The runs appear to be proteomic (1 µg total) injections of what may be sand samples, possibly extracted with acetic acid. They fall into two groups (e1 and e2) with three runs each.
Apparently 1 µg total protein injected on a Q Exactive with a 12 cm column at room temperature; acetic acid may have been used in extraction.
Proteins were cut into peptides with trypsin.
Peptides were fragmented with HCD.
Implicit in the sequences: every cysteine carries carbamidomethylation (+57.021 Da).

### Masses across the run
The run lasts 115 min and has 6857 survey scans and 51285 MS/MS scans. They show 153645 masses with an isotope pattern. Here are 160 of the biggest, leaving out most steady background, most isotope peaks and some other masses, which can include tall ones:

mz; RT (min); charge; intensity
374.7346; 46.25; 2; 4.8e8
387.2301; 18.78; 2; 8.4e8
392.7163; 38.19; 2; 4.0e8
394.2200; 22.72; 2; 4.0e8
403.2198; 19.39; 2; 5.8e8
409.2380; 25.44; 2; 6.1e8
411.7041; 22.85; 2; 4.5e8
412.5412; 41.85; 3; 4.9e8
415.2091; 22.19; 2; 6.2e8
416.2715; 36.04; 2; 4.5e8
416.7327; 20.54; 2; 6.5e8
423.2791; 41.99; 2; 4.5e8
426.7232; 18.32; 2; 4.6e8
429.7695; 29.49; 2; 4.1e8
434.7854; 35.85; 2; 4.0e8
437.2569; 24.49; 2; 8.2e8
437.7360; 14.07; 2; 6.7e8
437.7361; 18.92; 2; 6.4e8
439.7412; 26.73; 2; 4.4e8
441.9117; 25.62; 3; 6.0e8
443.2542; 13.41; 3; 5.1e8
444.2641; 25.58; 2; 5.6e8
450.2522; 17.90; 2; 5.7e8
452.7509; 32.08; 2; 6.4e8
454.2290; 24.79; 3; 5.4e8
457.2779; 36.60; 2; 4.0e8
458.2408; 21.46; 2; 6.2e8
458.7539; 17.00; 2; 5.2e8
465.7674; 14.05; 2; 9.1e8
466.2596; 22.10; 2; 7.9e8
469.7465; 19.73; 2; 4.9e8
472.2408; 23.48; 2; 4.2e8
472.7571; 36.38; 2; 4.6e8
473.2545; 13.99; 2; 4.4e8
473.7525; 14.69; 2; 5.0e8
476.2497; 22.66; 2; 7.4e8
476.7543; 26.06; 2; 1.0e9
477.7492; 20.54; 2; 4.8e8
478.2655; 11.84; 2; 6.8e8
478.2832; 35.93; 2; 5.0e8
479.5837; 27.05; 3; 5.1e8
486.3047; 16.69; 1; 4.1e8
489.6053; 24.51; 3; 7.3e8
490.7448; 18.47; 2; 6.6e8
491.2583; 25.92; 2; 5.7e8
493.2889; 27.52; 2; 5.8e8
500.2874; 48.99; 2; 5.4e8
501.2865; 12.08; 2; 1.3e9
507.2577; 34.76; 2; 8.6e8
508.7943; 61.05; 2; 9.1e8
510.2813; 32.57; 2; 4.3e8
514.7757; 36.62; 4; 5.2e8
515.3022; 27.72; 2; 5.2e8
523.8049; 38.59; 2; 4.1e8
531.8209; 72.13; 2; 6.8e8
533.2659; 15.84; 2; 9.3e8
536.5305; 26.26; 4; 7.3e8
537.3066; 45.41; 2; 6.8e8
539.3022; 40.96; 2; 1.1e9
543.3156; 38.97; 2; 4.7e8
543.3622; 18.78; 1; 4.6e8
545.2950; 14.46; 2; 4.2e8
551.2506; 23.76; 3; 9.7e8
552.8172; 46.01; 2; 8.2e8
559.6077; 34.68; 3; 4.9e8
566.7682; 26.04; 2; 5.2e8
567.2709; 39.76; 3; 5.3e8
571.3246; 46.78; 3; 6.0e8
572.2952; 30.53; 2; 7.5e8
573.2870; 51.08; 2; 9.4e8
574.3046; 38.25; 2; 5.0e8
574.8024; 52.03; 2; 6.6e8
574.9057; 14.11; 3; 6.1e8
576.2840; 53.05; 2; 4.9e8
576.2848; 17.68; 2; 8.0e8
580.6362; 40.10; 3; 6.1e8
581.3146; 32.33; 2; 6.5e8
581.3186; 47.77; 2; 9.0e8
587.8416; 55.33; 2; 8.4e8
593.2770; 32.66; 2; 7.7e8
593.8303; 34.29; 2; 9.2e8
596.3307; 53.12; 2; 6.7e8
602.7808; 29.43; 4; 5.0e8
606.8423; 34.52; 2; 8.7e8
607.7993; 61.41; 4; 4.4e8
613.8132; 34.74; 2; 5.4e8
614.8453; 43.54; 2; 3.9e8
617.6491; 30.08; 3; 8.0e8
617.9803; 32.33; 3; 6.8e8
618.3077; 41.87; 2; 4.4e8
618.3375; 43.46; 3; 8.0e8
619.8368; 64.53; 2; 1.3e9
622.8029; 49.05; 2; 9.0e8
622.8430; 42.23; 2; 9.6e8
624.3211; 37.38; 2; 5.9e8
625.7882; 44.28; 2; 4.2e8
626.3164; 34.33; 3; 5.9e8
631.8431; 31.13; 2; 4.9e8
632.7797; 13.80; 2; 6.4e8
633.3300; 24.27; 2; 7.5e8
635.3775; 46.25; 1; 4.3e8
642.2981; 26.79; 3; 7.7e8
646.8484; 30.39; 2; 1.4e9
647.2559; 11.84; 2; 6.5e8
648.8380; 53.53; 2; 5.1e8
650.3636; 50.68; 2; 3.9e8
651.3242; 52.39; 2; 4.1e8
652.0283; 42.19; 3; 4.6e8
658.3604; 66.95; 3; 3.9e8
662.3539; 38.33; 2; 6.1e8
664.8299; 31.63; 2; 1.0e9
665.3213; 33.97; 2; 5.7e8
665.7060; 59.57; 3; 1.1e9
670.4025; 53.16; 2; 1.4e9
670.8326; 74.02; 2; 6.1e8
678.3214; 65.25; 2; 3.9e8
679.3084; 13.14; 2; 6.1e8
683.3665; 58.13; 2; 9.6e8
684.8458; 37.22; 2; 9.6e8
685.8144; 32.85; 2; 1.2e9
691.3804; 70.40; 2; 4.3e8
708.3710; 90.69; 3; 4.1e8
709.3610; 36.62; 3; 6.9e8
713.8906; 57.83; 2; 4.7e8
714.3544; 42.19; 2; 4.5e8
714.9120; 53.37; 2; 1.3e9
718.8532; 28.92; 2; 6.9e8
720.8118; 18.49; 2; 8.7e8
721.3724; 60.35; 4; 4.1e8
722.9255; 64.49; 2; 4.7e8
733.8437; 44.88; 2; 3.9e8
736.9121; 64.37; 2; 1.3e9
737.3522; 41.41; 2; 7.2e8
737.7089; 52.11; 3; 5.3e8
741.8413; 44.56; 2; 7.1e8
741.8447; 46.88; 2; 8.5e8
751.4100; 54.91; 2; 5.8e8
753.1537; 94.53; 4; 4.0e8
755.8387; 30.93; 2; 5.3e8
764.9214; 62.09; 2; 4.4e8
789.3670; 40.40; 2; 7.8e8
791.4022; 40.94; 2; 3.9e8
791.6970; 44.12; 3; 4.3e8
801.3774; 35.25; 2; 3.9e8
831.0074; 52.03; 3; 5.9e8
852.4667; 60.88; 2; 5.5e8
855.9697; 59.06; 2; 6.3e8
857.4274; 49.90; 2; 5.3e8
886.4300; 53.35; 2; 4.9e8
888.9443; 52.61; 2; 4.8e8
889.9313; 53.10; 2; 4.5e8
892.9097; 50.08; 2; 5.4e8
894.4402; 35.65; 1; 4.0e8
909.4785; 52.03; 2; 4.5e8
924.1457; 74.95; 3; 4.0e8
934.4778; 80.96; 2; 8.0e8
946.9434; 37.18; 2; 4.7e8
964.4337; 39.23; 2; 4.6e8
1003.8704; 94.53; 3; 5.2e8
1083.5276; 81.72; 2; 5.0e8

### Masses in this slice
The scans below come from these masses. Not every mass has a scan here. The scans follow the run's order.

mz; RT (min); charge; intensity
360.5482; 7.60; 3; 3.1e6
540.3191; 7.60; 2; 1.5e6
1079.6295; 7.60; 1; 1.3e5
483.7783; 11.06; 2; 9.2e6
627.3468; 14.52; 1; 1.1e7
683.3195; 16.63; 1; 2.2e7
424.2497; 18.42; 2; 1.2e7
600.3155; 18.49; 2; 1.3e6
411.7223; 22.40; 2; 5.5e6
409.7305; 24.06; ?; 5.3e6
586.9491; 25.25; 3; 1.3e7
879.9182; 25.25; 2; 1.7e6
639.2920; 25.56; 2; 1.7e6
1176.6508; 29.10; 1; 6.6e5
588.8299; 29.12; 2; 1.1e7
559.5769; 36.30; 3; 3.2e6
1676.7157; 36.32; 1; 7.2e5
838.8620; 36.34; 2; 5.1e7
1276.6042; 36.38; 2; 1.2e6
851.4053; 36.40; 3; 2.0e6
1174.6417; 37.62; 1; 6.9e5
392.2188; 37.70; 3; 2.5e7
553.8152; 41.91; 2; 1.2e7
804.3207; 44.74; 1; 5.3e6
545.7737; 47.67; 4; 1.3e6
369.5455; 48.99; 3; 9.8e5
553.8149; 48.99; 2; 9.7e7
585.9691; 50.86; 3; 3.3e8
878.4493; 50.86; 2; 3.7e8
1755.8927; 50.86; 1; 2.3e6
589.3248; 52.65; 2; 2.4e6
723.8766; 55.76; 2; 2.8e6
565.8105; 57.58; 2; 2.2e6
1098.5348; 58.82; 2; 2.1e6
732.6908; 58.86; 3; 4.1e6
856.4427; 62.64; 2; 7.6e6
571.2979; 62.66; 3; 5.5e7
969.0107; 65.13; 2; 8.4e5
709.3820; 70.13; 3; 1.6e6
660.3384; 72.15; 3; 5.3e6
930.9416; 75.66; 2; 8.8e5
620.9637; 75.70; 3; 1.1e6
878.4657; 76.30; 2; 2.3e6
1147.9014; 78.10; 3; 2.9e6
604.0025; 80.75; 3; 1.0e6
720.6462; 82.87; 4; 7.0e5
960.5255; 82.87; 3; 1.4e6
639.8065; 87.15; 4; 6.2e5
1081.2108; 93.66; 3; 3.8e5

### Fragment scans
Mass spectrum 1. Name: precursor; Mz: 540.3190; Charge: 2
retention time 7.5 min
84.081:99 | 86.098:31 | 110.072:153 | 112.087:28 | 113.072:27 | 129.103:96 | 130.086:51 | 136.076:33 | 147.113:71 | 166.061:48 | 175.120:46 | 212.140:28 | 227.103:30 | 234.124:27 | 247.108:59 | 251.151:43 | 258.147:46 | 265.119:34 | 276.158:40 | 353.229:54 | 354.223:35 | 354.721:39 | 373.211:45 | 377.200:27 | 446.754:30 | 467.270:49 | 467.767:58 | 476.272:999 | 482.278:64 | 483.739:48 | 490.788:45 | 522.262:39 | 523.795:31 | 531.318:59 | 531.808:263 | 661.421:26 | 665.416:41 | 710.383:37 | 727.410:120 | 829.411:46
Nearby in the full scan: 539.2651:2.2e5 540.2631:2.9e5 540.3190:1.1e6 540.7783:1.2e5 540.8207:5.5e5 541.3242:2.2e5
Top candidate: VPRPTRPEK
Estimated confidence: 0.99
Matched peaks:
  531.808 precursor-NH3++
  727.410 y6
  84.081 imm. K-NH3
  129.103 y1-H2O
  147.113 y1
  482.278 y8-NH3++
  531.318 precursor-H2O++
  353.229 b3
  130.086 y1-NH3
  467.270 b8++
  258.147 y2-H2O
  373.211 y3
  490.788 y8++
  276.158 y2
  710.383 y6-NH3
  354.223 b6++
  112.087 imm. R-NH3

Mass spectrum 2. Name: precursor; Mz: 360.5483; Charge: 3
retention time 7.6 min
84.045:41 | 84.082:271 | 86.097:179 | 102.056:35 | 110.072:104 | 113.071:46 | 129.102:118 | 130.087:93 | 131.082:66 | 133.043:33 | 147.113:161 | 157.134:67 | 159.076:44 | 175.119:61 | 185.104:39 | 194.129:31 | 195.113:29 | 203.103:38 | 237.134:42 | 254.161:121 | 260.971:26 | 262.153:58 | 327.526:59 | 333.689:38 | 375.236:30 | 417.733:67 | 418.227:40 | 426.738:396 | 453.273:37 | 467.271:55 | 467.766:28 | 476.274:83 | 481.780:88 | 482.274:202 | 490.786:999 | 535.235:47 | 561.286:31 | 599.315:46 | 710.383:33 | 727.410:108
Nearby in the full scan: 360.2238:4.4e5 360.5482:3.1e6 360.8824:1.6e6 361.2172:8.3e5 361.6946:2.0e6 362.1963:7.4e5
The same neutral mass as scan 1, in a different charge state and at about the same time. The peaks in common include scan 1's b8++, y1, y6 and y8++.
Top candidate: VPRPTRPEK
Estimated confidence: 0.90
Matched peaks:
  490.786 y8++
  84.082 imm. K-NH3
  482.274 y8-NH3++
  147.113 y1
  254.161 internal PR
  129.102 y1-H2O
  727.410 y6
  130.087 y1-NH3
  481.780 y8-H2O++
  327.526 y8+++
  467.271 b8++
  84.045 imm. E-H2O
  102.056 imm. E
  710.383 y6-NH3

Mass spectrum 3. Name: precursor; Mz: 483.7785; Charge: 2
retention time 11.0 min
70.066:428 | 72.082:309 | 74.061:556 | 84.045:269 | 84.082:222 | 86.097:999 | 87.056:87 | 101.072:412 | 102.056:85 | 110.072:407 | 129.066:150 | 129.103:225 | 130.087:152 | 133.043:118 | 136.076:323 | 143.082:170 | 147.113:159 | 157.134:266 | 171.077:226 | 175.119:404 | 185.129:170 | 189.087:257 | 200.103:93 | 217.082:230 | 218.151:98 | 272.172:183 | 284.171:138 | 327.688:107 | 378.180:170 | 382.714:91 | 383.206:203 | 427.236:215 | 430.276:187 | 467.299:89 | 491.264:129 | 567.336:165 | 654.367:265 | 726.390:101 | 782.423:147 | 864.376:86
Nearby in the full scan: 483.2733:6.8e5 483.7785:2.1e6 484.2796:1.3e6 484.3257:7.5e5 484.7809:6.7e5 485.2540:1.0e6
Top candidate: LAQSHAIAR
Estimated confidence: 0.99
Matched peaks:
  86.097 imm. L/I
  101.072 imm. Q
  110.072 imm. H
  175.119 y1
  84.045 imm. Q-NH3
  157.134 a2
  654.367 y6
  427.236 y8++
  383.206 y7-NH3++
  430.276 y4
  185.129 b2
  567.336 y5
  782.423 y7
  284.171 y5++
  327.688 y6++
  200.103 internal AQ
  382.714 y7-H2O++

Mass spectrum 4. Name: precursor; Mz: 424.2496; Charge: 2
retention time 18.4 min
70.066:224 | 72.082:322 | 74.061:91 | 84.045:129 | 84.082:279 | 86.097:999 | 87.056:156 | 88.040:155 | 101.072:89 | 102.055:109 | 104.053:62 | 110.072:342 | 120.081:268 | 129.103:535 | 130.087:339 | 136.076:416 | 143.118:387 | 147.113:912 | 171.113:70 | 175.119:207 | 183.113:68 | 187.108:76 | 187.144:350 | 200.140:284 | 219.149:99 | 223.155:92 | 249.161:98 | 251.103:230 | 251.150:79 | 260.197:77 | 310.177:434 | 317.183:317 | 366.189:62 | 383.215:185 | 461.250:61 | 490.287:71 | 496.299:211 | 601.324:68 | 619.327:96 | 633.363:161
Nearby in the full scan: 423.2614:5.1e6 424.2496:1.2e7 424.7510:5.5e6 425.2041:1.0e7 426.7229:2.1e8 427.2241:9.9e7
Top candidate: TIHIHAR
Estimated confidence: 0.95
Matched peaks:
  86.097 imm. L/I
  187.144 a2
  110.072 imm. H
  317.183 y5++
  496.299 y4
  175.119 y1
  383.215 y3
  633.363 y5
  74.061 a1
  366.189 y3-NH3

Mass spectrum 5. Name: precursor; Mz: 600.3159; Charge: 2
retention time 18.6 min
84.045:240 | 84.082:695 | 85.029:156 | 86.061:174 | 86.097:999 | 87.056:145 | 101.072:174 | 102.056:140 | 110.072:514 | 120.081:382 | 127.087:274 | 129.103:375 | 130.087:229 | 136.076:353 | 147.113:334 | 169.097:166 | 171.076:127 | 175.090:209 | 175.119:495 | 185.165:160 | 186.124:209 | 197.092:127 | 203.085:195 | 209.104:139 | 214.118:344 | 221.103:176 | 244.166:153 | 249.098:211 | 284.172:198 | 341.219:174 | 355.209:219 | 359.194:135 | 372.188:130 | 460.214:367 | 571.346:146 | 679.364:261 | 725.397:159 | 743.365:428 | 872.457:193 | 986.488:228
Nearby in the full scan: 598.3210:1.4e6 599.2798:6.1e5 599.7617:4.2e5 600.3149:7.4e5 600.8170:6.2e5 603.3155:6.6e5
Top candidate: VNNFQEIAHK
Estimated confidence: 0.99
Matched peaks:
  86.097 imm. L/I
  84.082 imm. K-NH3
  110.072 imm. H
  120.081 imm. F
  129.103 y1-H2O
  214.118 b2
  147.113 y1
  84.045 imm. E-H2O
  130.087 y1-NH3
  986.488 y8
  355.209 y3
  186.124 a2
  284.172 y2
  872.457 y7
  101.072 imm. Q
  725.397 y6
  87.056 imm. N
  102.056 imm. E
  197.092 b2-NH3

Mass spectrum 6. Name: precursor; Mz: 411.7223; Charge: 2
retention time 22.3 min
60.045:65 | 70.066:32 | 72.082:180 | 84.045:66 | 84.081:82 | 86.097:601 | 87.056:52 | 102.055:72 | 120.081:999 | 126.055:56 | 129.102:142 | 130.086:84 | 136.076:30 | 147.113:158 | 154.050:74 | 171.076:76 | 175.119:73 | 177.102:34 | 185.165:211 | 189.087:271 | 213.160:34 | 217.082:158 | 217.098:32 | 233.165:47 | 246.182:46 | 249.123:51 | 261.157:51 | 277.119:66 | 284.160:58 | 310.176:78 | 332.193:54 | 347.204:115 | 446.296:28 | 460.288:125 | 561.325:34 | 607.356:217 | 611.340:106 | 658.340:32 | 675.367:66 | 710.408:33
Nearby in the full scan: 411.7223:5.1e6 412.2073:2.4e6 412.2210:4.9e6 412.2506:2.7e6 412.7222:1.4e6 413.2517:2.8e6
Top candidate: FNDSLVK
Estimated confidence: 0.99
Matched peaks:
  120.081 imm. F
  86.097 imm. L/I
  185.165 internal LV-CO
  72.082 imm. V
  147.113 y1
  129.102 y1-H2O
  130.086 y1-NH3
  84.081 imm. K-NH3
  675.367 y6
  60.045 imm. S
  87.056 imm. N
  246.182 y2
  213.160 internal LV
  561.325 y5
  658.340 y6-NH3
  446.296 y4

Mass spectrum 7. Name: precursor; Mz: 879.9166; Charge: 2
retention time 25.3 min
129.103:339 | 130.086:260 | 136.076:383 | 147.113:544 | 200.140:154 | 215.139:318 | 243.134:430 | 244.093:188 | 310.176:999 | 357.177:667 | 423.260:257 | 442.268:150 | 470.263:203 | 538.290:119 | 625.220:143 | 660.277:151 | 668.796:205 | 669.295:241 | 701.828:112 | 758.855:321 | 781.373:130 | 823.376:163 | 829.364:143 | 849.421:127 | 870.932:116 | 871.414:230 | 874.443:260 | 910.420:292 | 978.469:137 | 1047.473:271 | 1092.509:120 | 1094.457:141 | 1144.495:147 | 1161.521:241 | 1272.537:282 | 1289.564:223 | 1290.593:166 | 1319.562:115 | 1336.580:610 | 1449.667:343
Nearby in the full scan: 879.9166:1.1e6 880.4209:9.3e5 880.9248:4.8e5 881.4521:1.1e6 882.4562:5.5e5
Top candidate: IENLQNHENEDIYK
Estimated confidence: 0.99
Matched peaks:
  310.176 y2
  357.177 b3
  1336.580 b11
  147.113 y1
  243.134 b2
  136.076 imm. Y
  1449.667 b12
  129.103 y1-H2O
  758.855 y12++
  215.139 a2
  910.420 y7
  1272.537 y10-NH3
  1047.473 y8
  130.086 y1-NH3
  423.260 y3
  1161.521 y9
  669.295 b11++ isotope
  871.414 precursor-NH3++
  1289.564 y10
  668.796 b11++
  470.263 b4
  244.093 internal EN
  823.376 y13++
  660.277 b11-NH3++
  442.268 a4
  1144.495 y9-NH3
  978.469 b8
  781.373 y6
  849.421 b7
  1092.509 b9
  538.290 y4
  1319.562 b11-NH3
  701.828 y11++

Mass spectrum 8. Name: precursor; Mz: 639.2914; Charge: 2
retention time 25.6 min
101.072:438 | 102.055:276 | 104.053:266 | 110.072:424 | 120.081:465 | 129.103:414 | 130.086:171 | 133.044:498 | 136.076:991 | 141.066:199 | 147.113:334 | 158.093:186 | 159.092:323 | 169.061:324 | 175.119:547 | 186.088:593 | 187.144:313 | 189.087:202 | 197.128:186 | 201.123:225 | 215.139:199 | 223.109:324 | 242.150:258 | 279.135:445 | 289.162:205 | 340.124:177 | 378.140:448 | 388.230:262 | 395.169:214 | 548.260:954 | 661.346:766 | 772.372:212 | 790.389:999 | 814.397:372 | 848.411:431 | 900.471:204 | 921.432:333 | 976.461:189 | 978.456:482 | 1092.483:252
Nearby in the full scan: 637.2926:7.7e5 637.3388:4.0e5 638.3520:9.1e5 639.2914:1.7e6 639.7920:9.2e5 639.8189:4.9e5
Top candidate: ANNGMEICVNR
Estimated confidence: 0.99
Matched peaks:
  790.389 y6
  548.260 y4
  661.346 y5
  186.088 b2
  175.119 y1
  133.044 imm. C(cam)
  978.456 y8
  921.432 y7
  169.061 b2-NH3
  102.055 imm. E
  104.053 imm. M
  388.230 y3
  1092.483 y9
  772.372 y6-H2O
  289.162 y2
  158.093 a2
  340.124 b4-NH3

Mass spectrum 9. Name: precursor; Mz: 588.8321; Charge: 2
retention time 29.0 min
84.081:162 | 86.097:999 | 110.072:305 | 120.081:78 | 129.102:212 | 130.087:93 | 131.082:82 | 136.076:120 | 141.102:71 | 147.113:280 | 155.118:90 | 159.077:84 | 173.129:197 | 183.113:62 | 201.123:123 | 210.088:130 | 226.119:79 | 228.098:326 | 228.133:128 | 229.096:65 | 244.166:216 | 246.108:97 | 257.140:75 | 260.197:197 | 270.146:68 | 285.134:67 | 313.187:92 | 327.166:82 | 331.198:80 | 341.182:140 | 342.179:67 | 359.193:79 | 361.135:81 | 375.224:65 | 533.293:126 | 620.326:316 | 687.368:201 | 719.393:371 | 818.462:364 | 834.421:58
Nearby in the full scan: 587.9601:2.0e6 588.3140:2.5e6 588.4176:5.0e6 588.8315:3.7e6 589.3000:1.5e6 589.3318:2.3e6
Top candidate: ASSIVVSGTDLK
Estimated confidence: 0.90
Matched peaks:
  86.097 imm. L/I
  719.393 y7
  818.462 y8
  228.098 b3-H2O
  620.326 y6
  147.113 y1
  129.102 y1-H2O
  260.197 y2
  173.129 internal SI-CO
  84.081 imm. K-NH3
  341.182 b4-H2O
  533.293 y5
  201.123 internal SI
  246.108 b3
  130.087 y1-NH3
  159.077 b2
  131.082 a2
  361.135 internal SGTD
  331.198 a4
  359.193 b4
  375.224 y3
  183.113 internal SI-H2O

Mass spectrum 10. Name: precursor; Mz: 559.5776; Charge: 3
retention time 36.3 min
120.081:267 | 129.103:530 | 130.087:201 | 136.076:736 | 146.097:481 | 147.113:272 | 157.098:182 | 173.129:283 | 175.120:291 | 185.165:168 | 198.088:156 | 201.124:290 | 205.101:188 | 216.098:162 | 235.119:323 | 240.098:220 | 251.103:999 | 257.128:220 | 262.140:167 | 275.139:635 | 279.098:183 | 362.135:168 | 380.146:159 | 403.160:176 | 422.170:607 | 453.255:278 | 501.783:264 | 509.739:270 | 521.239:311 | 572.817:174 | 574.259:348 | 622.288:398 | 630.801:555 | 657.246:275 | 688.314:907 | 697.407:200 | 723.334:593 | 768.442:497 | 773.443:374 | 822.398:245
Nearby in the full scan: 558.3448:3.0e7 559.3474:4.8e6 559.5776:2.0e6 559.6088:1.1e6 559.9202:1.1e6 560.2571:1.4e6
Top candidate: DYTMNTEVTTVCDK
Estimated confidence: 0.99
Matched peaks:
  251.103 a2
  136.076 imm. Y
  422.170 y3
  723.334 y6
  129.103 y1-H2O
  622.288 y5
  521.239 y4
  147.113 y1
  822.398 y7
  130.087 y1-NH3
  279.098 b2
  362.135 b3-H2O
  262.140 y2
  380.146 b3

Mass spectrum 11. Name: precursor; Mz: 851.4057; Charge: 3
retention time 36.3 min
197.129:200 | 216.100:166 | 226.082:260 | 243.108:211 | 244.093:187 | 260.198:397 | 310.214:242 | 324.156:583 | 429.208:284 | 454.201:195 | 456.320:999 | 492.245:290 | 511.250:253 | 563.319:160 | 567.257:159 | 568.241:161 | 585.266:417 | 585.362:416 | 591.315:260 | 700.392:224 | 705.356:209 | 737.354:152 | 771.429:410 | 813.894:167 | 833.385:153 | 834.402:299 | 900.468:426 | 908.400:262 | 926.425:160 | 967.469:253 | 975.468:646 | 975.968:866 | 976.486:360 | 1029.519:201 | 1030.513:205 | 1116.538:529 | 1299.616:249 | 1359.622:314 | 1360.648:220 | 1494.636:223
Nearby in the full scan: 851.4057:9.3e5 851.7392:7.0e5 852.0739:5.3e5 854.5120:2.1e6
Top candidate: VSNQSSPPEPAVNESEEADEPVLK
Estimated confidence: 0.99
Matched peaks:
  456.320 y4
  975.968 y18++ isotope
  975.468 y18++
  324.156 internal PPE
  1116.538 y10
  900.468 y8
  585.266 b6-H2O
  585.362 y5
  771.429 y7
  260.198 y2
  1359.622 y12
  492.245 internal PPEPA
  429.208 b4
  908.400 b9-H2O
  226.082 internal NE-H2O
  591.315 internal PPEPAV
  511.250 internal PAVNE
  310.214 internal PVL
  700.392 y6
  243.108 internal NQ
  1029.519 y9
  197.129 internal PV
  244.093 internal NE
  813.894 y15++
  216.100 internal QS
  926.425 b9

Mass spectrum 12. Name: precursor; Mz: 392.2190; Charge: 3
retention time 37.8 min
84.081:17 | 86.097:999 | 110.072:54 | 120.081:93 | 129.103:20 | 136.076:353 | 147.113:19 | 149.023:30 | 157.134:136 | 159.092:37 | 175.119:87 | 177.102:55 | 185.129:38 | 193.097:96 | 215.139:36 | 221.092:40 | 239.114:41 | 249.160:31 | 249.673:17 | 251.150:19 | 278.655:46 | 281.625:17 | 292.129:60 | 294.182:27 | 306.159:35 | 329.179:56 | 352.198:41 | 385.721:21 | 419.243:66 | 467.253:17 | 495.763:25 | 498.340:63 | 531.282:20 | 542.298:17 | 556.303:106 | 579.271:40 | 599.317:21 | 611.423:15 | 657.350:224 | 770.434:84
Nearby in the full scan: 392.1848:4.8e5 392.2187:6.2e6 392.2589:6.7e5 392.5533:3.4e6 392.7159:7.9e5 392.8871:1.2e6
Top candidate: IAGYITHLMR
Estimated confidence: 0.99
Matched peaks:
  86.097 imm. L/I
  136.076 imm. Y
  657.350 y5
  157.134 a2
  556.303 y4
  193.097 internal GY-CO
  175.119 y1
  770.434 y6
  419.243 y3
  292.129 internal AGY
  329.179 y5++
  110.072 imm. H
  278.655 y4++
  239.114 internal TH
  352.198 internal ITH
  221.092 internal GY
  185.129 b2
  215.139 internal IT
  306.159 y2
  495.763 y8++
  385.721 y6++
  531.282 y9++
  251.150 internal HL
  467.253 y7++

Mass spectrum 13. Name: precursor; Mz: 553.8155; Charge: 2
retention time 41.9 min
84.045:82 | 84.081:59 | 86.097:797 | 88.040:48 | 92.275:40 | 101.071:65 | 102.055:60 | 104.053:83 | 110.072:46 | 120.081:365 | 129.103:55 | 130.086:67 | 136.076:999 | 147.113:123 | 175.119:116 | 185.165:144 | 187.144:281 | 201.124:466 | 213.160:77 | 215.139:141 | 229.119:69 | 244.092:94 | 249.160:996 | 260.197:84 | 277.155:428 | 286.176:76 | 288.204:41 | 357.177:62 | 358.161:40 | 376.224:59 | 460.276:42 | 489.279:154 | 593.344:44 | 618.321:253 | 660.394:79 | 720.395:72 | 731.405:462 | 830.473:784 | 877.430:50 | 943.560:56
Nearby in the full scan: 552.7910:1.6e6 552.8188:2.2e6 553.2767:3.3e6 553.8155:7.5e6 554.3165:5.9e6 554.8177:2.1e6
Top candidate: YIVLENISR
Estimated confidence: 0.99
Matched peaks:
  136.076 imm. Y
  249.160 a2
  86.097 imm. L/I
  830.473 y7
  201.124 internal IS
  731.405 y6
  277.155 b2
  618.321 y5
  489.279 y4
  185.165 internal IV-CO
  175.119 y1
  244.092 internal EN
  84.045 imm. E-H2O
  213.160 internal IV
  357.177 internal LEN
  102.055 imm. E
  376.224 b3
  943.560 y8

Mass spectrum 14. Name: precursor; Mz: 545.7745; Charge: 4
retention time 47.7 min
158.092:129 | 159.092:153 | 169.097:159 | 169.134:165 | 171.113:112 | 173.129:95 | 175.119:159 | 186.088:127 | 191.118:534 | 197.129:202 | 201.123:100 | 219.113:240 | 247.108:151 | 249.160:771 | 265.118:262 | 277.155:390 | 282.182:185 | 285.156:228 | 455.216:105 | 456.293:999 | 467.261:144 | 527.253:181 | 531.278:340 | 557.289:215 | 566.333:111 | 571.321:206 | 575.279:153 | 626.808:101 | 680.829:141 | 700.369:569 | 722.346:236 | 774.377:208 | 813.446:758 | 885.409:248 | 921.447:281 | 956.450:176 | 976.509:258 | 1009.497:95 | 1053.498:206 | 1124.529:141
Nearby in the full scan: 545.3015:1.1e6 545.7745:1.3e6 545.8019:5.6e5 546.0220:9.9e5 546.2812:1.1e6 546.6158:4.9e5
Top candidate: AFEYPVIHVN[+0.9840]GDHPEEVVK
Estimated confidence: 0.70
Matched peaks:
  191.118 a2
  219.113 b2
  557.289 y15+++
  1124.529 y10
  680.829 y12++
  1009.497 y9
  173.129 y3++

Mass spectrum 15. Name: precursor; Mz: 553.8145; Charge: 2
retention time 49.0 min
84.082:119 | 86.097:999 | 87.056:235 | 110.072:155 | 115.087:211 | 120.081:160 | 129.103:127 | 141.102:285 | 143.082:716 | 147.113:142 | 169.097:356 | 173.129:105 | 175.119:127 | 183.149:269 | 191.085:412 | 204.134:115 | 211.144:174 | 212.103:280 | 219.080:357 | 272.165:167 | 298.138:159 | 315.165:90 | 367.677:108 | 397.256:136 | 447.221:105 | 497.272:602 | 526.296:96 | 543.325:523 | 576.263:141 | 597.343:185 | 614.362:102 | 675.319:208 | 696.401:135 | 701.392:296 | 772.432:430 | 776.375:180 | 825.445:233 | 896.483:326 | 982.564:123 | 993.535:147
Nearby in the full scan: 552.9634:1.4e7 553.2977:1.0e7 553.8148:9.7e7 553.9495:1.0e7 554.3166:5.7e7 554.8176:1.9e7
Top candidate: IPAEVAEHLK
Estimated confidence: 0.99
Matched peaks:
  86.097 imm. L/I
  497.272 y9++
  896.483 y8
  183.149 a2
  825.445 y7
  211.144 b2
  298.138 internal PAE
  110.072 imm. H
  993.535 y9
  147.113 y1
  397.256 y3
  696.401 y6
  129.103 y1-H2O
  84.082 imm. K-NH3
  526.296 y4

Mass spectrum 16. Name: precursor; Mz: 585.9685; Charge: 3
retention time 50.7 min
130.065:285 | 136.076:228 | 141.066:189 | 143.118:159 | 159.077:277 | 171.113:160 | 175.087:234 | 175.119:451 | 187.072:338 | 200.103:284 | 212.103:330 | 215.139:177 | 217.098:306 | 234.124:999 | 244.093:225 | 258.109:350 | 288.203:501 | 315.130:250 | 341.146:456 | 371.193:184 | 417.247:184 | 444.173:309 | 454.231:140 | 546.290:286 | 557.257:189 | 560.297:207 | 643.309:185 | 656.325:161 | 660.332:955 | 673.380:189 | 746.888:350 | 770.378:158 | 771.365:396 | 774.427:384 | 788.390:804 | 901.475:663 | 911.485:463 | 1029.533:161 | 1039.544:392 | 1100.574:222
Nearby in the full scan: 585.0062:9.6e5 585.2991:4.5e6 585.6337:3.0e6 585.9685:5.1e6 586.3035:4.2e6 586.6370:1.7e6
Top candidate: GEQEIVAQLQNEEIR
Estimated confidence: 0.99
Matched peaks:
  660.332 y5
  788.390 y6
  901.475 y7
  288.203 y2
  175.119 y1
  771.365 y6-NH3
  258.109 internal EQ
  187.072 b2
  444.173 b4
  546.290 y4
  200.103 internal AQ
  159.077 a2
  315.130 b3
  244.093 internal NE
  1100.574 y9
  557.257 b5
  643.309 y5-NH3
  371.193 internal QEI
  417.247 y3
  656.325 b6
  1029.533 y8
  171.113 internal VA
  143.118 internal VA-CO
  770.378 y6-H2O

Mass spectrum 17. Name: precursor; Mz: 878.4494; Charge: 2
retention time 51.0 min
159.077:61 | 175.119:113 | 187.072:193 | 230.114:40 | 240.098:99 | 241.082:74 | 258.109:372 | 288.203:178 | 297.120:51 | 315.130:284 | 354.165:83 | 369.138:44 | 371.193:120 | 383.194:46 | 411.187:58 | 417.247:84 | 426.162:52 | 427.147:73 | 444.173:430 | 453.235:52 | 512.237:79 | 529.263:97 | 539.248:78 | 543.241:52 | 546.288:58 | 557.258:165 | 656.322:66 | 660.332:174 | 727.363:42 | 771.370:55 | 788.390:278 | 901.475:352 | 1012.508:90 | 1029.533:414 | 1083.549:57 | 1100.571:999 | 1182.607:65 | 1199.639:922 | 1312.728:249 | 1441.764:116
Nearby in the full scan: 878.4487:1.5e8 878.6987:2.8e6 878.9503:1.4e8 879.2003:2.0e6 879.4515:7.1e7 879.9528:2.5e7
Same neutral mass as scan 16, at another charge and at about the same time. Recurring here: scan 16's y2, y3, y4, y5, y6, y7, y8 and y9.
Top candidate: GEQEIVAQLQNEEIR
Estimated confidence: 0.99
Matched peaks:
  1100.571 y9
  1199.639 y10
  444.173 b4
  1029.533 y8
  258.109 internal EQ
  901.475 y7
  315.130 b3
  788.390 y6
  1312.728 y11
  187.072 b2
  288.203 y2
  660.332 y5
  557.258 b5
  371.193 internal QEI
  1441.764 y12
  175.119 y1
  240.098 internal EQ-H2O
  529.263 y4-NH3
  1012.508 y8-NH3
  417.247 y3
  539.248 b5-H2O
  427.147 b4-NH3
  656.322 b6
  1182.607 y10-NH3
  159.077 a2
  546.288 y4
  1083.549 y9-NH3
  771.370 y6-NH3
  426.162 b4-H2O
  297.120 b3-H2O
  727.363 b7
  230.114 internal EQ-CO

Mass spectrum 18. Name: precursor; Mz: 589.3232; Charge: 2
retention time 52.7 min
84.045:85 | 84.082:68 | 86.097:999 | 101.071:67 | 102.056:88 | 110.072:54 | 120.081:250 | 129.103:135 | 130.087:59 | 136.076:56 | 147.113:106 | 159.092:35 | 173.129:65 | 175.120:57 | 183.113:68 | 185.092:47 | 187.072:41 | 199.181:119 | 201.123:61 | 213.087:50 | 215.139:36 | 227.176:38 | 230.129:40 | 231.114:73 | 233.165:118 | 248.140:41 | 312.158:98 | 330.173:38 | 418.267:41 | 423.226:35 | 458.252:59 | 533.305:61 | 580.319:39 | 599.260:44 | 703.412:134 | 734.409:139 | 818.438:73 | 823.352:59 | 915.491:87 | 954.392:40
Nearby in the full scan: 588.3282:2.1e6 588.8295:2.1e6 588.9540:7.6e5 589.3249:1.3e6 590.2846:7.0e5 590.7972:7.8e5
Top candidate: QFAQWVASIK
Estimated confidence: 0.90
Matched peaks:
  86.097 imm. L/I
  120.081 imm. F
  129.103 y1-H2O
  703.412 y6
  147.113 y1
  84.045 imm. Q-NH3
  84.082 imm. K-NH3
  183.113 internal SI-H2O
  101.071 a1
  173.129 internal SI-CO
  201.123 internal SI
  130.087 y1-NH3
  248.140 a2
  418.267 y4
  580.319 precursor-H2O++
  159.092 imm. W

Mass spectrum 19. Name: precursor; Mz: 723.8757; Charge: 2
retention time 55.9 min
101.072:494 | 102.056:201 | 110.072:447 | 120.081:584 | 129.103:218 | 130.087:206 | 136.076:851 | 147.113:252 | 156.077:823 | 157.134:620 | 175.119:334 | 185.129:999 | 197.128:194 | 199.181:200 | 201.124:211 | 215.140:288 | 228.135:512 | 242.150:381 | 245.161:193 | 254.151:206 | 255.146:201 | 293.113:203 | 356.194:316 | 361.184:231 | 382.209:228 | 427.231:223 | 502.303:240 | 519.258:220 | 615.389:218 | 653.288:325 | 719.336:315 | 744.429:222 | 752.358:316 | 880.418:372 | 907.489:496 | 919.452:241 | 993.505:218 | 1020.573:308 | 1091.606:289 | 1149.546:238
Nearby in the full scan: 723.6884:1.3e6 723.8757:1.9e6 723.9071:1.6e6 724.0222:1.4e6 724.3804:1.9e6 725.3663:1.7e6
Top candidate: IALTESIAEYTVH
Estimated confidence: 0.99
Matched peaks:
  185.129 b2
  136.076 imm. Y
  156.077 y1
  157.134 a2
  110.072 imm. H
  356.194 y3
  719.336 y6
  919.452 y8
  1149.546 y10
  519.258 y4
  255.146 y2
  102.056 imm. E

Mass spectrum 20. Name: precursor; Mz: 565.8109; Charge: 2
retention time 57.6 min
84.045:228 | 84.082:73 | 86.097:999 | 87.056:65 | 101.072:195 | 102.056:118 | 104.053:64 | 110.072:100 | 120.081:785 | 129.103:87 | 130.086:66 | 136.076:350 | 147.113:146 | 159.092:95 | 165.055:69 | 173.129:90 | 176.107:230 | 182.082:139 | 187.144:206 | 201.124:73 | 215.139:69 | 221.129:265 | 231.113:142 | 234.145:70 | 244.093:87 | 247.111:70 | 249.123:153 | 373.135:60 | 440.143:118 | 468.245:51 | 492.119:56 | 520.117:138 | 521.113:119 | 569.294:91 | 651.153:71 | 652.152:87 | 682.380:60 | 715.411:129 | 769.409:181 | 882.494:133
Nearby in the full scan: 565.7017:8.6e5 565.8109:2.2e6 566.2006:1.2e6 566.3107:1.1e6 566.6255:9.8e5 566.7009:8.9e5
Top candidate: FTISLTSFSK
Estimated confidence: 0.99
Matched peaks:
  86.097 imm. L/I
  120.081 imm. F
  221.129 a2
  187.144 internal TI-CO
  769.409 y7
  249.123 b2
  147.113 y1
  231.113 b2-H2O
  882.494 y8
  569.294 y5
  173.129 internal IS-CO
  129.103 y1-H2O
  201.124 internal IS
  84.082 imm. K-NH3
  234.145 y2
  215.139 internal TI
  130.086 y1-NH3
  682.380 y6
  468.245 y4

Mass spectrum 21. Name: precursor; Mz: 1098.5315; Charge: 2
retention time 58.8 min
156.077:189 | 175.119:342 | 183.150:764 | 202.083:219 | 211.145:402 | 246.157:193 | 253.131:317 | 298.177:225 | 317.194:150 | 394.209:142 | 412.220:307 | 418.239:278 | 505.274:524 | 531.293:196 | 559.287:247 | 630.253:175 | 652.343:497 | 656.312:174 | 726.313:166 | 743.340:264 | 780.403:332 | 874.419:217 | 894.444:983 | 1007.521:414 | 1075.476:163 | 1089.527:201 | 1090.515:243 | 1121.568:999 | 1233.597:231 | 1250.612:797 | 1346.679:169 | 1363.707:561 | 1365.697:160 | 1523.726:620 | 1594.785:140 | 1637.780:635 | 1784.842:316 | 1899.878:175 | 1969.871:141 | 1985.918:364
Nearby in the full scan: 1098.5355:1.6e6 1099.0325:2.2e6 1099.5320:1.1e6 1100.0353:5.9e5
Top candidate: PISNFNCLENINQFSTAAR
Estimated confidence: 0.99
Matched peaks:
  1121.568 y10
  894.444 y8
  1250.612 y11
  183.150 a2
  1637.780 y14
  1523.726 y13
  1363.707 y12
  505.274 y5
  652.343 y6
  1007.521 y9
  211.145 b2
  1985.918 y17
  175.119 y1
  780.403 y7
  1784.842 y15
  412.220 b4
  418.239 y4
  559.287 b5
  1233.597 y11-NH3
  298.177 b3
  202.083 internal SN
  1089.527 precursor-H2O++
  531.293 a5
  246.157 y2
  656.312 b6-NH3
  1346.679 y12-NH3
  317.194 y3
  394.209 b4-H2O

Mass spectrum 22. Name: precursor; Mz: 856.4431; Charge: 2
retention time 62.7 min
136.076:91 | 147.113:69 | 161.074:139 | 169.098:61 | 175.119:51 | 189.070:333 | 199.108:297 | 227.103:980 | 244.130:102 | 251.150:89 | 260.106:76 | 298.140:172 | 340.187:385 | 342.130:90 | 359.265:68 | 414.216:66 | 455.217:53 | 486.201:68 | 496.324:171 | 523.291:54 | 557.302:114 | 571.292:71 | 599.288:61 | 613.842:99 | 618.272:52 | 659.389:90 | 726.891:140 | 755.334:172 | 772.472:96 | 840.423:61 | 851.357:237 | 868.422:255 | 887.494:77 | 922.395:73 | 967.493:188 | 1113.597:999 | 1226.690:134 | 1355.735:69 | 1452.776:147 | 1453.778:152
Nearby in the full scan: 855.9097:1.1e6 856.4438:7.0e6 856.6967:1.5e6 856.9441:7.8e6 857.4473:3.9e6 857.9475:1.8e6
Top candidate: GMAPELPEDLYHLVK
Estimated confidence: 0.99
Matched peaks:
  1113.597 y9
  227.103 internal PE
  340.187 internal PEL
  189.070 b2
  199.108 internal PE-CO
  755.334 internal PEDLYH
  298.140 internal APE
  496.324 y4
  1453.778 y12 isotope
  1452.776 y12
  726.891 y12++
  161.074 a2
  1226.690 y10
  557.302 y9++
  613.842 y10++
  772.472 y6
  136.076 imm. Y
  342.130 internal PED
  659.389 y5
  251.150 internal HL
  887.494 y7
  260.106 b3
  922.395 b9-H2O
  571.292 a6
  1355.735 y11
  147.113 y1
  486.201 b5
  359.265 y3
  414.216 internal LYH
  599.288 b6
  169.098 internal AP
  455.217 internal LPED

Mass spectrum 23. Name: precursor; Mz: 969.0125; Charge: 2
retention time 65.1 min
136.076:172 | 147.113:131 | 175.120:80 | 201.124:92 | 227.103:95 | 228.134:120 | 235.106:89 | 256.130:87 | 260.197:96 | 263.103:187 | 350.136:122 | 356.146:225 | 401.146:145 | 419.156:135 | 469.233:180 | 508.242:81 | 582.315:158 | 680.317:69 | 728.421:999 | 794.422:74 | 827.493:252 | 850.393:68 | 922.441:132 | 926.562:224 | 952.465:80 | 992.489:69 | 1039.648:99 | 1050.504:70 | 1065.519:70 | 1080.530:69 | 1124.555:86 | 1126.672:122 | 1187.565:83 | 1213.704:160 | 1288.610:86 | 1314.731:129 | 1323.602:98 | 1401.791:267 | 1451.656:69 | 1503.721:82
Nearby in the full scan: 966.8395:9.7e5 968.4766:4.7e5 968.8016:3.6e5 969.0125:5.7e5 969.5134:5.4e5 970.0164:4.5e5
Top candidate: FDSSVSTSSIVVPEELLK
Estimated confidence: 0.99
Matched peaks:
  728.421 y6
  1401.791 y13
  827.493 y7
  356.146 internal PEE
  926.562 y8
  263.103 b2
  469.233 internal PEEL
  1213.704 y11
  582.315 internal PEELL
  419.156 b4-H2O
  147.113 y1
  1126.672 y10
  350.136 b3
  1039.648 y9
  260.197 y2
  227.103 internal PE
  201.124 internal SI
  235.106 a2

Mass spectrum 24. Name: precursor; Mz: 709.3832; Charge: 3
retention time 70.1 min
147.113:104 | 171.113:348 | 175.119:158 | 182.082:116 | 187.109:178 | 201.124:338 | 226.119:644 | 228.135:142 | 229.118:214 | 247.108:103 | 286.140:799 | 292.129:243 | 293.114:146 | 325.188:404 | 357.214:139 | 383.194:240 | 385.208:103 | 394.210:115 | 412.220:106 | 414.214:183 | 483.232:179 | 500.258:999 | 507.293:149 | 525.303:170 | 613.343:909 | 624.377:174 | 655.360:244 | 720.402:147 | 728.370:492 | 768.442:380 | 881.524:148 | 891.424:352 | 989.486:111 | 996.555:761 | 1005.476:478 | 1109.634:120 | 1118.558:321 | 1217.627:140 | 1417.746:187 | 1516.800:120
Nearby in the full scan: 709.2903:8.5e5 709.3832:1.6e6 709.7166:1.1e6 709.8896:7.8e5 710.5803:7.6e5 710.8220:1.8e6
Top candidate: GLDVPQVSLVINYDLPNNR
Estimated confidence: 0.99
Matched peaks:
  500.258 y4
  613.343 y5
  286.140 b3
  226.119 internal PQ
  728.370 y6
  1005.476 y8
  325.188 internal VPQ
  891.424 y7
  171.113 b2
  201.124 internal SL
  1118.558 y9
  229.118 internal LD
  1417.746 y12
  483.232 y4-NH3
  187.109 internal VS
  525.303 internal PQVSL
  175.119 y1
  228.135 internal QV
  1217.627 y10
  357.214 a4
  1516.800 y13
  412.220 internal PQVS
  385.208 b4

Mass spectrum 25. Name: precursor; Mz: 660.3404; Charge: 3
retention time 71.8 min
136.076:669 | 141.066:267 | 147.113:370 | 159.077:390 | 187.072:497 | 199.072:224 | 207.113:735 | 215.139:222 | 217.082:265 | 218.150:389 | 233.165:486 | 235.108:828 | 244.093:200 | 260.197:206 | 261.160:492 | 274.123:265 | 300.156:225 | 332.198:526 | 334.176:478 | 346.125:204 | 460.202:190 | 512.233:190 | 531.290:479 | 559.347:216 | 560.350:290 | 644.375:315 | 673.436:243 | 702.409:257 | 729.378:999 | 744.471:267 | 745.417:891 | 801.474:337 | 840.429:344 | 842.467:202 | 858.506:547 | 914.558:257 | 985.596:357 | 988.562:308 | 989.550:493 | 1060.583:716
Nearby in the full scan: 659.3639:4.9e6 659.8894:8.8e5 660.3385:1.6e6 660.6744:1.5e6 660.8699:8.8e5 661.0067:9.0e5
Top candidate: GELTDELLEHIPELGDAK
Estimated confidence: 0.90
Matched peaks:
  729.378 y7
  187.072 b2
  159.077 a2
  218.150 y2
  147.113 y1
  840.429 y15++
  300.156 b3
  346.125 internal TDE
  842.467 y8
  244.093 internal GDA
  512.233 internal PELGD
Another precursor seems to contribute: AYVALVEELIAK, charge 2, m/z 659.89; its peaks: b2 235.108, b3 334.176, y6 702.409, y7 801.474, y8 914.558, y9 985.596

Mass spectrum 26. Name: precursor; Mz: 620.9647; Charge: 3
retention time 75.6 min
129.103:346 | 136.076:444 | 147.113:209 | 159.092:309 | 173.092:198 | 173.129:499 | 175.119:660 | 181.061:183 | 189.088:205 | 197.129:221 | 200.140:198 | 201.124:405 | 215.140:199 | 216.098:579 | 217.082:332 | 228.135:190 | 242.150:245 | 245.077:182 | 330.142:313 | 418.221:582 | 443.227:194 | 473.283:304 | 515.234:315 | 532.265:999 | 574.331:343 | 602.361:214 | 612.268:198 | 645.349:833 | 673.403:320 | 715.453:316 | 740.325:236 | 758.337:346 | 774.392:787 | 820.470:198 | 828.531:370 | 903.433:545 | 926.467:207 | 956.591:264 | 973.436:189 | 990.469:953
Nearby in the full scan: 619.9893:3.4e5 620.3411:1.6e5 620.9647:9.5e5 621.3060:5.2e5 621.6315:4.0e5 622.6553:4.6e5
Top candidate: SQNLADELSEELNGWR
Estimated confidence: 0.99
Matched peaks:
  532.265 y4
  990.469 y8
  645.349 y5
  774.392 y6
  175.119 y1
  418.221 y3
  216.098 b2
  903.433 y7
  173.129 internal LS-CO
  201.124 internal LS
  758.337 b7
  217.082 internal SE
  515.234 y4-NH3
  330.142 b3
  159.092 imm. W
  740.325 b7-H2O
  189.088 internal SE-CO
  200.140 internal NL-CO
  612.268 b6-NH3
  443.227 b4
  228.135 internal NL
  973.436 y8-NH3
  245.077 internal DE

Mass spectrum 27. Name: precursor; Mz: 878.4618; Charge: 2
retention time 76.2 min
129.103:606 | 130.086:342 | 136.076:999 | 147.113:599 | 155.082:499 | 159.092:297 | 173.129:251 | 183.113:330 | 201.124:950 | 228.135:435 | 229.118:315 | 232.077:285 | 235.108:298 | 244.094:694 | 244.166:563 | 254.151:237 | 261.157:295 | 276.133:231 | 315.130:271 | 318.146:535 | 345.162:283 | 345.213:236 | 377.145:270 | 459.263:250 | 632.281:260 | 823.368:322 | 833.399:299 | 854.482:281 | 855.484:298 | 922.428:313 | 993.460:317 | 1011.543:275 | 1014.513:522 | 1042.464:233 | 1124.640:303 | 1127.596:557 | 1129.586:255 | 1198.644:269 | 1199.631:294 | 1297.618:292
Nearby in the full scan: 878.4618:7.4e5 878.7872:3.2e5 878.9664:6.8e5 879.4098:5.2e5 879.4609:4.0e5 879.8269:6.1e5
Top candidate: PGYWQLYYLLNTPK
Estimated confidence: 0.98
Matched peaks:
  136.076 imm. Y
  129.103 y1-H2O
  147.113 y1
  244.166 y2
  318.146 b3
  155.082 b2
  130.086 y1-NH3
  1124.640 y9
  159.092 imm. W
  1011.543 y8
  632.281 b5
  459.263 y4
  345.213 y3

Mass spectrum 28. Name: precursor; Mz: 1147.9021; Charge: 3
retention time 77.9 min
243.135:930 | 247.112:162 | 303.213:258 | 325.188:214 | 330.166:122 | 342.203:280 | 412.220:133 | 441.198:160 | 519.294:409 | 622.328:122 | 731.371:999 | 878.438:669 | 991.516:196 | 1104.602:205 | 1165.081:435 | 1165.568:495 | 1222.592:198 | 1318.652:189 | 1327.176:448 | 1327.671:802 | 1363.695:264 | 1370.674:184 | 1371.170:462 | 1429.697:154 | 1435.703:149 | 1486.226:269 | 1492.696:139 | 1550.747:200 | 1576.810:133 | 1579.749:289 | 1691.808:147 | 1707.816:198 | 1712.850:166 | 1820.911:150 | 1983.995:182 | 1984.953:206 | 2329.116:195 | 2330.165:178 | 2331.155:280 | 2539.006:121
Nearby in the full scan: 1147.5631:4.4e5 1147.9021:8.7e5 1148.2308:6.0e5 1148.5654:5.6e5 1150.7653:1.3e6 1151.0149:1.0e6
Top candidate: IEVETESPLN[+0.9840]PTFYLQSESGDLIFPDTDRK
Estimated confidence: 0.80
Matched peaks:
  731.371 y6
  243.135 b2
  1327.671 y23++
  878.438 y7
  1371.170 y24++
  1165.081 y20++
  519.294 y4
  1579.749 y14
  342.203 b3
  1486.226 y26++
  1363.695 y12
  303.213 y2
  1104.602 y9
  1550.747 y27++
  1707.816 y15
  1222.592 y21++
  991.516 y8
  2329.116 y20
  1318.652 y23-H2O++
  1983.995 y17
  1820.911 y16
  1435.703 y25++
  622.328 internal PTFYL
  330.166 internal VET

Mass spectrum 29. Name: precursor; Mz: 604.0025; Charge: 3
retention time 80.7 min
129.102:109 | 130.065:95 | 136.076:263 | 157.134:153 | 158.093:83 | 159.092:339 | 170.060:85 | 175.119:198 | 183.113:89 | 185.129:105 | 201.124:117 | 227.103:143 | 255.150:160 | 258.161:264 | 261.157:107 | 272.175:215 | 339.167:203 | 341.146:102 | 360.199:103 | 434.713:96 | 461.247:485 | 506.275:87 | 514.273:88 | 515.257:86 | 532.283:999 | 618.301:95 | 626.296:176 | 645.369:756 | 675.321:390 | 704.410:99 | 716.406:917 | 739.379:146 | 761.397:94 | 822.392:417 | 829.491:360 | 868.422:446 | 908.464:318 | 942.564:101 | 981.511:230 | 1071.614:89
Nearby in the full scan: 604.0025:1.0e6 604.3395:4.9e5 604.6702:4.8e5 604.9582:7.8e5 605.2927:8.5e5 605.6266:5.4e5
Top candidate: WVGGPEIELLAIATNAR
Estimated confidence: 0.99
Matched peaks:
  532.283 y5
  716.406 y7
  645.369 y6
  461.247 y4
  868.422 b8
  829.491 y8
  159.092 imm. W
  258.161 a2
  981.511 b9
  175.119 y1
  626.296 b6
  157.134 internal LA-CO
  739.379 b7
  227.103 internal PE
  185.129 internal LA
  360.199 y3
  341.146 internal GGPE
  1071.614 y10
  514.273 y5-H2O
  515.257 y5-NH3
  158.093 y1-NH3

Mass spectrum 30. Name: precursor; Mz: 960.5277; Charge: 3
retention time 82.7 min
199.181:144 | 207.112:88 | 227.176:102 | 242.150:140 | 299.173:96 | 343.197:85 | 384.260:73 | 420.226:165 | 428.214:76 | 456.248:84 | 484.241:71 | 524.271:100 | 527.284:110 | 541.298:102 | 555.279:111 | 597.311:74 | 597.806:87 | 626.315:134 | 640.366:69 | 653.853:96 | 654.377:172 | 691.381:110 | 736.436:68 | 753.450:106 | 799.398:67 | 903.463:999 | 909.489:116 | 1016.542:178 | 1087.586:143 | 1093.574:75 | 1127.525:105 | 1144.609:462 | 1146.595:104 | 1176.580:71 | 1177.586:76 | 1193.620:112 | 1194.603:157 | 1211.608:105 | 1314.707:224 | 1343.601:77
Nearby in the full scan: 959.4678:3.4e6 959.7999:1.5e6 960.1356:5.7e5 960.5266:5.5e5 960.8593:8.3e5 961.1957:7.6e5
Top candidate: IIAENLVDNGATLQLGIGAIPDSALAAMK
Estimated confidence: 0.90
Matched peaks:
  903.463 y9
  1144.609 y12
  1314.707 y14
  1016.542 y10
  654.377 b6
  420.226 y4
  1194.603 b12-NH3
  199.181 a2
  1087.586 y11
  242.150 internal LQ
  1193.620 b12-H2O
  555.279 internal PDSALA
  691.381 y7
  753.450 b7
  1211.608 b12
  541.298 b5
  227.176 b2
  524.271 b5-NH3
  299.173 internal QLG
  343.197 internal TLQ
  456.248 internal ENLV
  428.214 internal IAEN
  484.241 internal PDSAL
  736.436 b7-NH3

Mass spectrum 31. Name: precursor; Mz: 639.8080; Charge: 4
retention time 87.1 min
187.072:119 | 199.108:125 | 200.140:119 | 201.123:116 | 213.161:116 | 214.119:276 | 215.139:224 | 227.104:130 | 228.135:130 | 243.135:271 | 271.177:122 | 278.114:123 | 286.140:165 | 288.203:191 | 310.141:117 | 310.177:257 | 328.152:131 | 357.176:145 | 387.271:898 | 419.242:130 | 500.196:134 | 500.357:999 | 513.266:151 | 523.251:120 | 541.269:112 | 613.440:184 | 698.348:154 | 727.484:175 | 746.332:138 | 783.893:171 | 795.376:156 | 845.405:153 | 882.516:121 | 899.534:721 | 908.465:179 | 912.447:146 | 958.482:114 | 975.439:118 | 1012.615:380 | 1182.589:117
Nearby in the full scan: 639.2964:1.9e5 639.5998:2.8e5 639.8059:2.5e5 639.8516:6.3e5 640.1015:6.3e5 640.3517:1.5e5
Top candidate: AEFPESADAAGDVLSHLVSSFDYK via the M+1 peak
Estimated confidence: 0.90
Matched peaks:
  310.177 y2
  783.893 y14++
  845.405 y7
  912.447 y17++
  746.332 y6
  1182.589 y10
  958.482 y8

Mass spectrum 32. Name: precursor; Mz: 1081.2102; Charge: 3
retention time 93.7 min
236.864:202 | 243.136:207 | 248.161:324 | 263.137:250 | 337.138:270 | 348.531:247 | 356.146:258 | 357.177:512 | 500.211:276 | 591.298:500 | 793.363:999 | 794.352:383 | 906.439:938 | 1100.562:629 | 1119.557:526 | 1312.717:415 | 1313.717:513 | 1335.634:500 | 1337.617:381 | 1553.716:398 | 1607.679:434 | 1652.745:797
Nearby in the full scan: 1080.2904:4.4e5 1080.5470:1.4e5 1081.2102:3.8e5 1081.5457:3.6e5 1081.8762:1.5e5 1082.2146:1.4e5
Top candidate: LENLFKPEEIVYLTSESENVLSDLDDTK via the M+1 peak
Estimated confidence: 0.90
Matched peaks:
  793.363 y7
  906.439 y8
  1652.745 y15
  1100.562 b9
  1119.557 y10
  1313.717 b11 isotope
  357.177 b3
  1335.634 y12
  591.298 y5
  1312.717 b11
  248.161 y2
  356.146 internal PEE
  243.136 b2

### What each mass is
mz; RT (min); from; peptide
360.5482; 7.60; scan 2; VPRPTRPEK
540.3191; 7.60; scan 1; VPRPTRPEK
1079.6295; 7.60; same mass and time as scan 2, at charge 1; VPRPTRPEK
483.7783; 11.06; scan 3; LAQSHAIAR
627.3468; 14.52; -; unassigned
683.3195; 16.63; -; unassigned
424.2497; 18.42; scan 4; TIHIHAR
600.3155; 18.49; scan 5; VNNFQEIAHK
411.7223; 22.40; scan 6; FNDSLVK
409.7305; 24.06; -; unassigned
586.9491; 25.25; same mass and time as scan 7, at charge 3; IENLQNHENEDIYK
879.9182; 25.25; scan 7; IENLQNHENEDIYK
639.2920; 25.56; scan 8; ANNGMEICVNR
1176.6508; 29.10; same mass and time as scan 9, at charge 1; ASSIVVSGTDLK
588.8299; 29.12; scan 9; ASSIVVSGTDLK
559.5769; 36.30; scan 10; DYTMNTEVTTVCDK
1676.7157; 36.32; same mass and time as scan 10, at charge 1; DYTMNTEVTTVCDK
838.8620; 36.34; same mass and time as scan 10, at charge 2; DYTMNTEVTTVCDK
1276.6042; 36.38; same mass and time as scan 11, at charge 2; VSNQSSPPEPAVNESEEADEPVLK
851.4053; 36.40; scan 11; VSNQSSPPEPAVNESEEADEPVLK
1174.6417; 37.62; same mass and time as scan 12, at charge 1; IAGYITHLMR
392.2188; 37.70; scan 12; IAGYITHLMR
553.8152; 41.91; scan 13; YIVLENISR
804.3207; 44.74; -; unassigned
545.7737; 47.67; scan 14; AFEYPVIHVN[+0.9840]GDHPEEVVK (uncertain)
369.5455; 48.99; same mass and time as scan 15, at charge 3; IPAEVAEHLK
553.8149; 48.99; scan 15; IPAEVAEHLK
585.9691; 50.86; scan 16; GEQEIVAQLQNEEIR
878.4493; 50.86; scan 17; GEQEIVAQLQNEEIR
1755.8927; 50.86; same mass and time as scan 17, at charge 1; GEQEIVAQLQNEEIR
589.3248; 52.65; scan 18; QFAQWVASIK
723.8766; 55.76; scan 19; IALTESIAEYTVH
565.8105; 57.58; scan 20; FTISLTSFSK
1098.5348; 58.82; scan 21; PISNFNCLENINQFSTAAR
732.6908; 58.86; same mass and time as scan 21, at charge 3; PISNFNCLENINQFSTAAR
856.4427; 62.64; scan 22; GMAPELPEDLYHLVK
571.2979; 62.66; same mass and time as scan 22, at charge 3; GMAPELPEDLYHLVK
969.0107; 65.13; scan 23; FDSSVSTSSIVVPEELLK
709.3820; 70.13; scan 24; GLDVPQVSLVINYDLPNNR
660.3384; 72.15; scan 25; GELTDELLEHIPELGDAK
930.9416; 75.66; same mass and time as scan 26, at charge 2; SQNLADELSEELNGWR
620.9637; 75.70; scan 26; SQNLADELSEELNGWR
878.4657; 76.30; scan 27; PGYWQLYYLLNTPK
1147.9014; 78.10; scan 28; IEVETESPLN[+0.9840]PTFYLQSESGDLIFPDTDRK (uncertain)
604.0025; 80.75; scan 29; WVGGPEIELLAIATNAR
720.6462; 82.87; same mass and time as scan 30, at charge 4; IIAENLVDNGATLQLGIGAIPDSALAAMK
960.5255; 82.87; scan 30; IIAENLVDNGATLQLGIGAIPDSALAAMK
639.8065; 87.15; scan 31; AEFPESADAAGDVLSHLVSSFDYK via the M+1 peak
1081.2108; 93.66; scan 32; LENLFKPEEIVYLTSESENVLSDLDDTK via the M+1 peak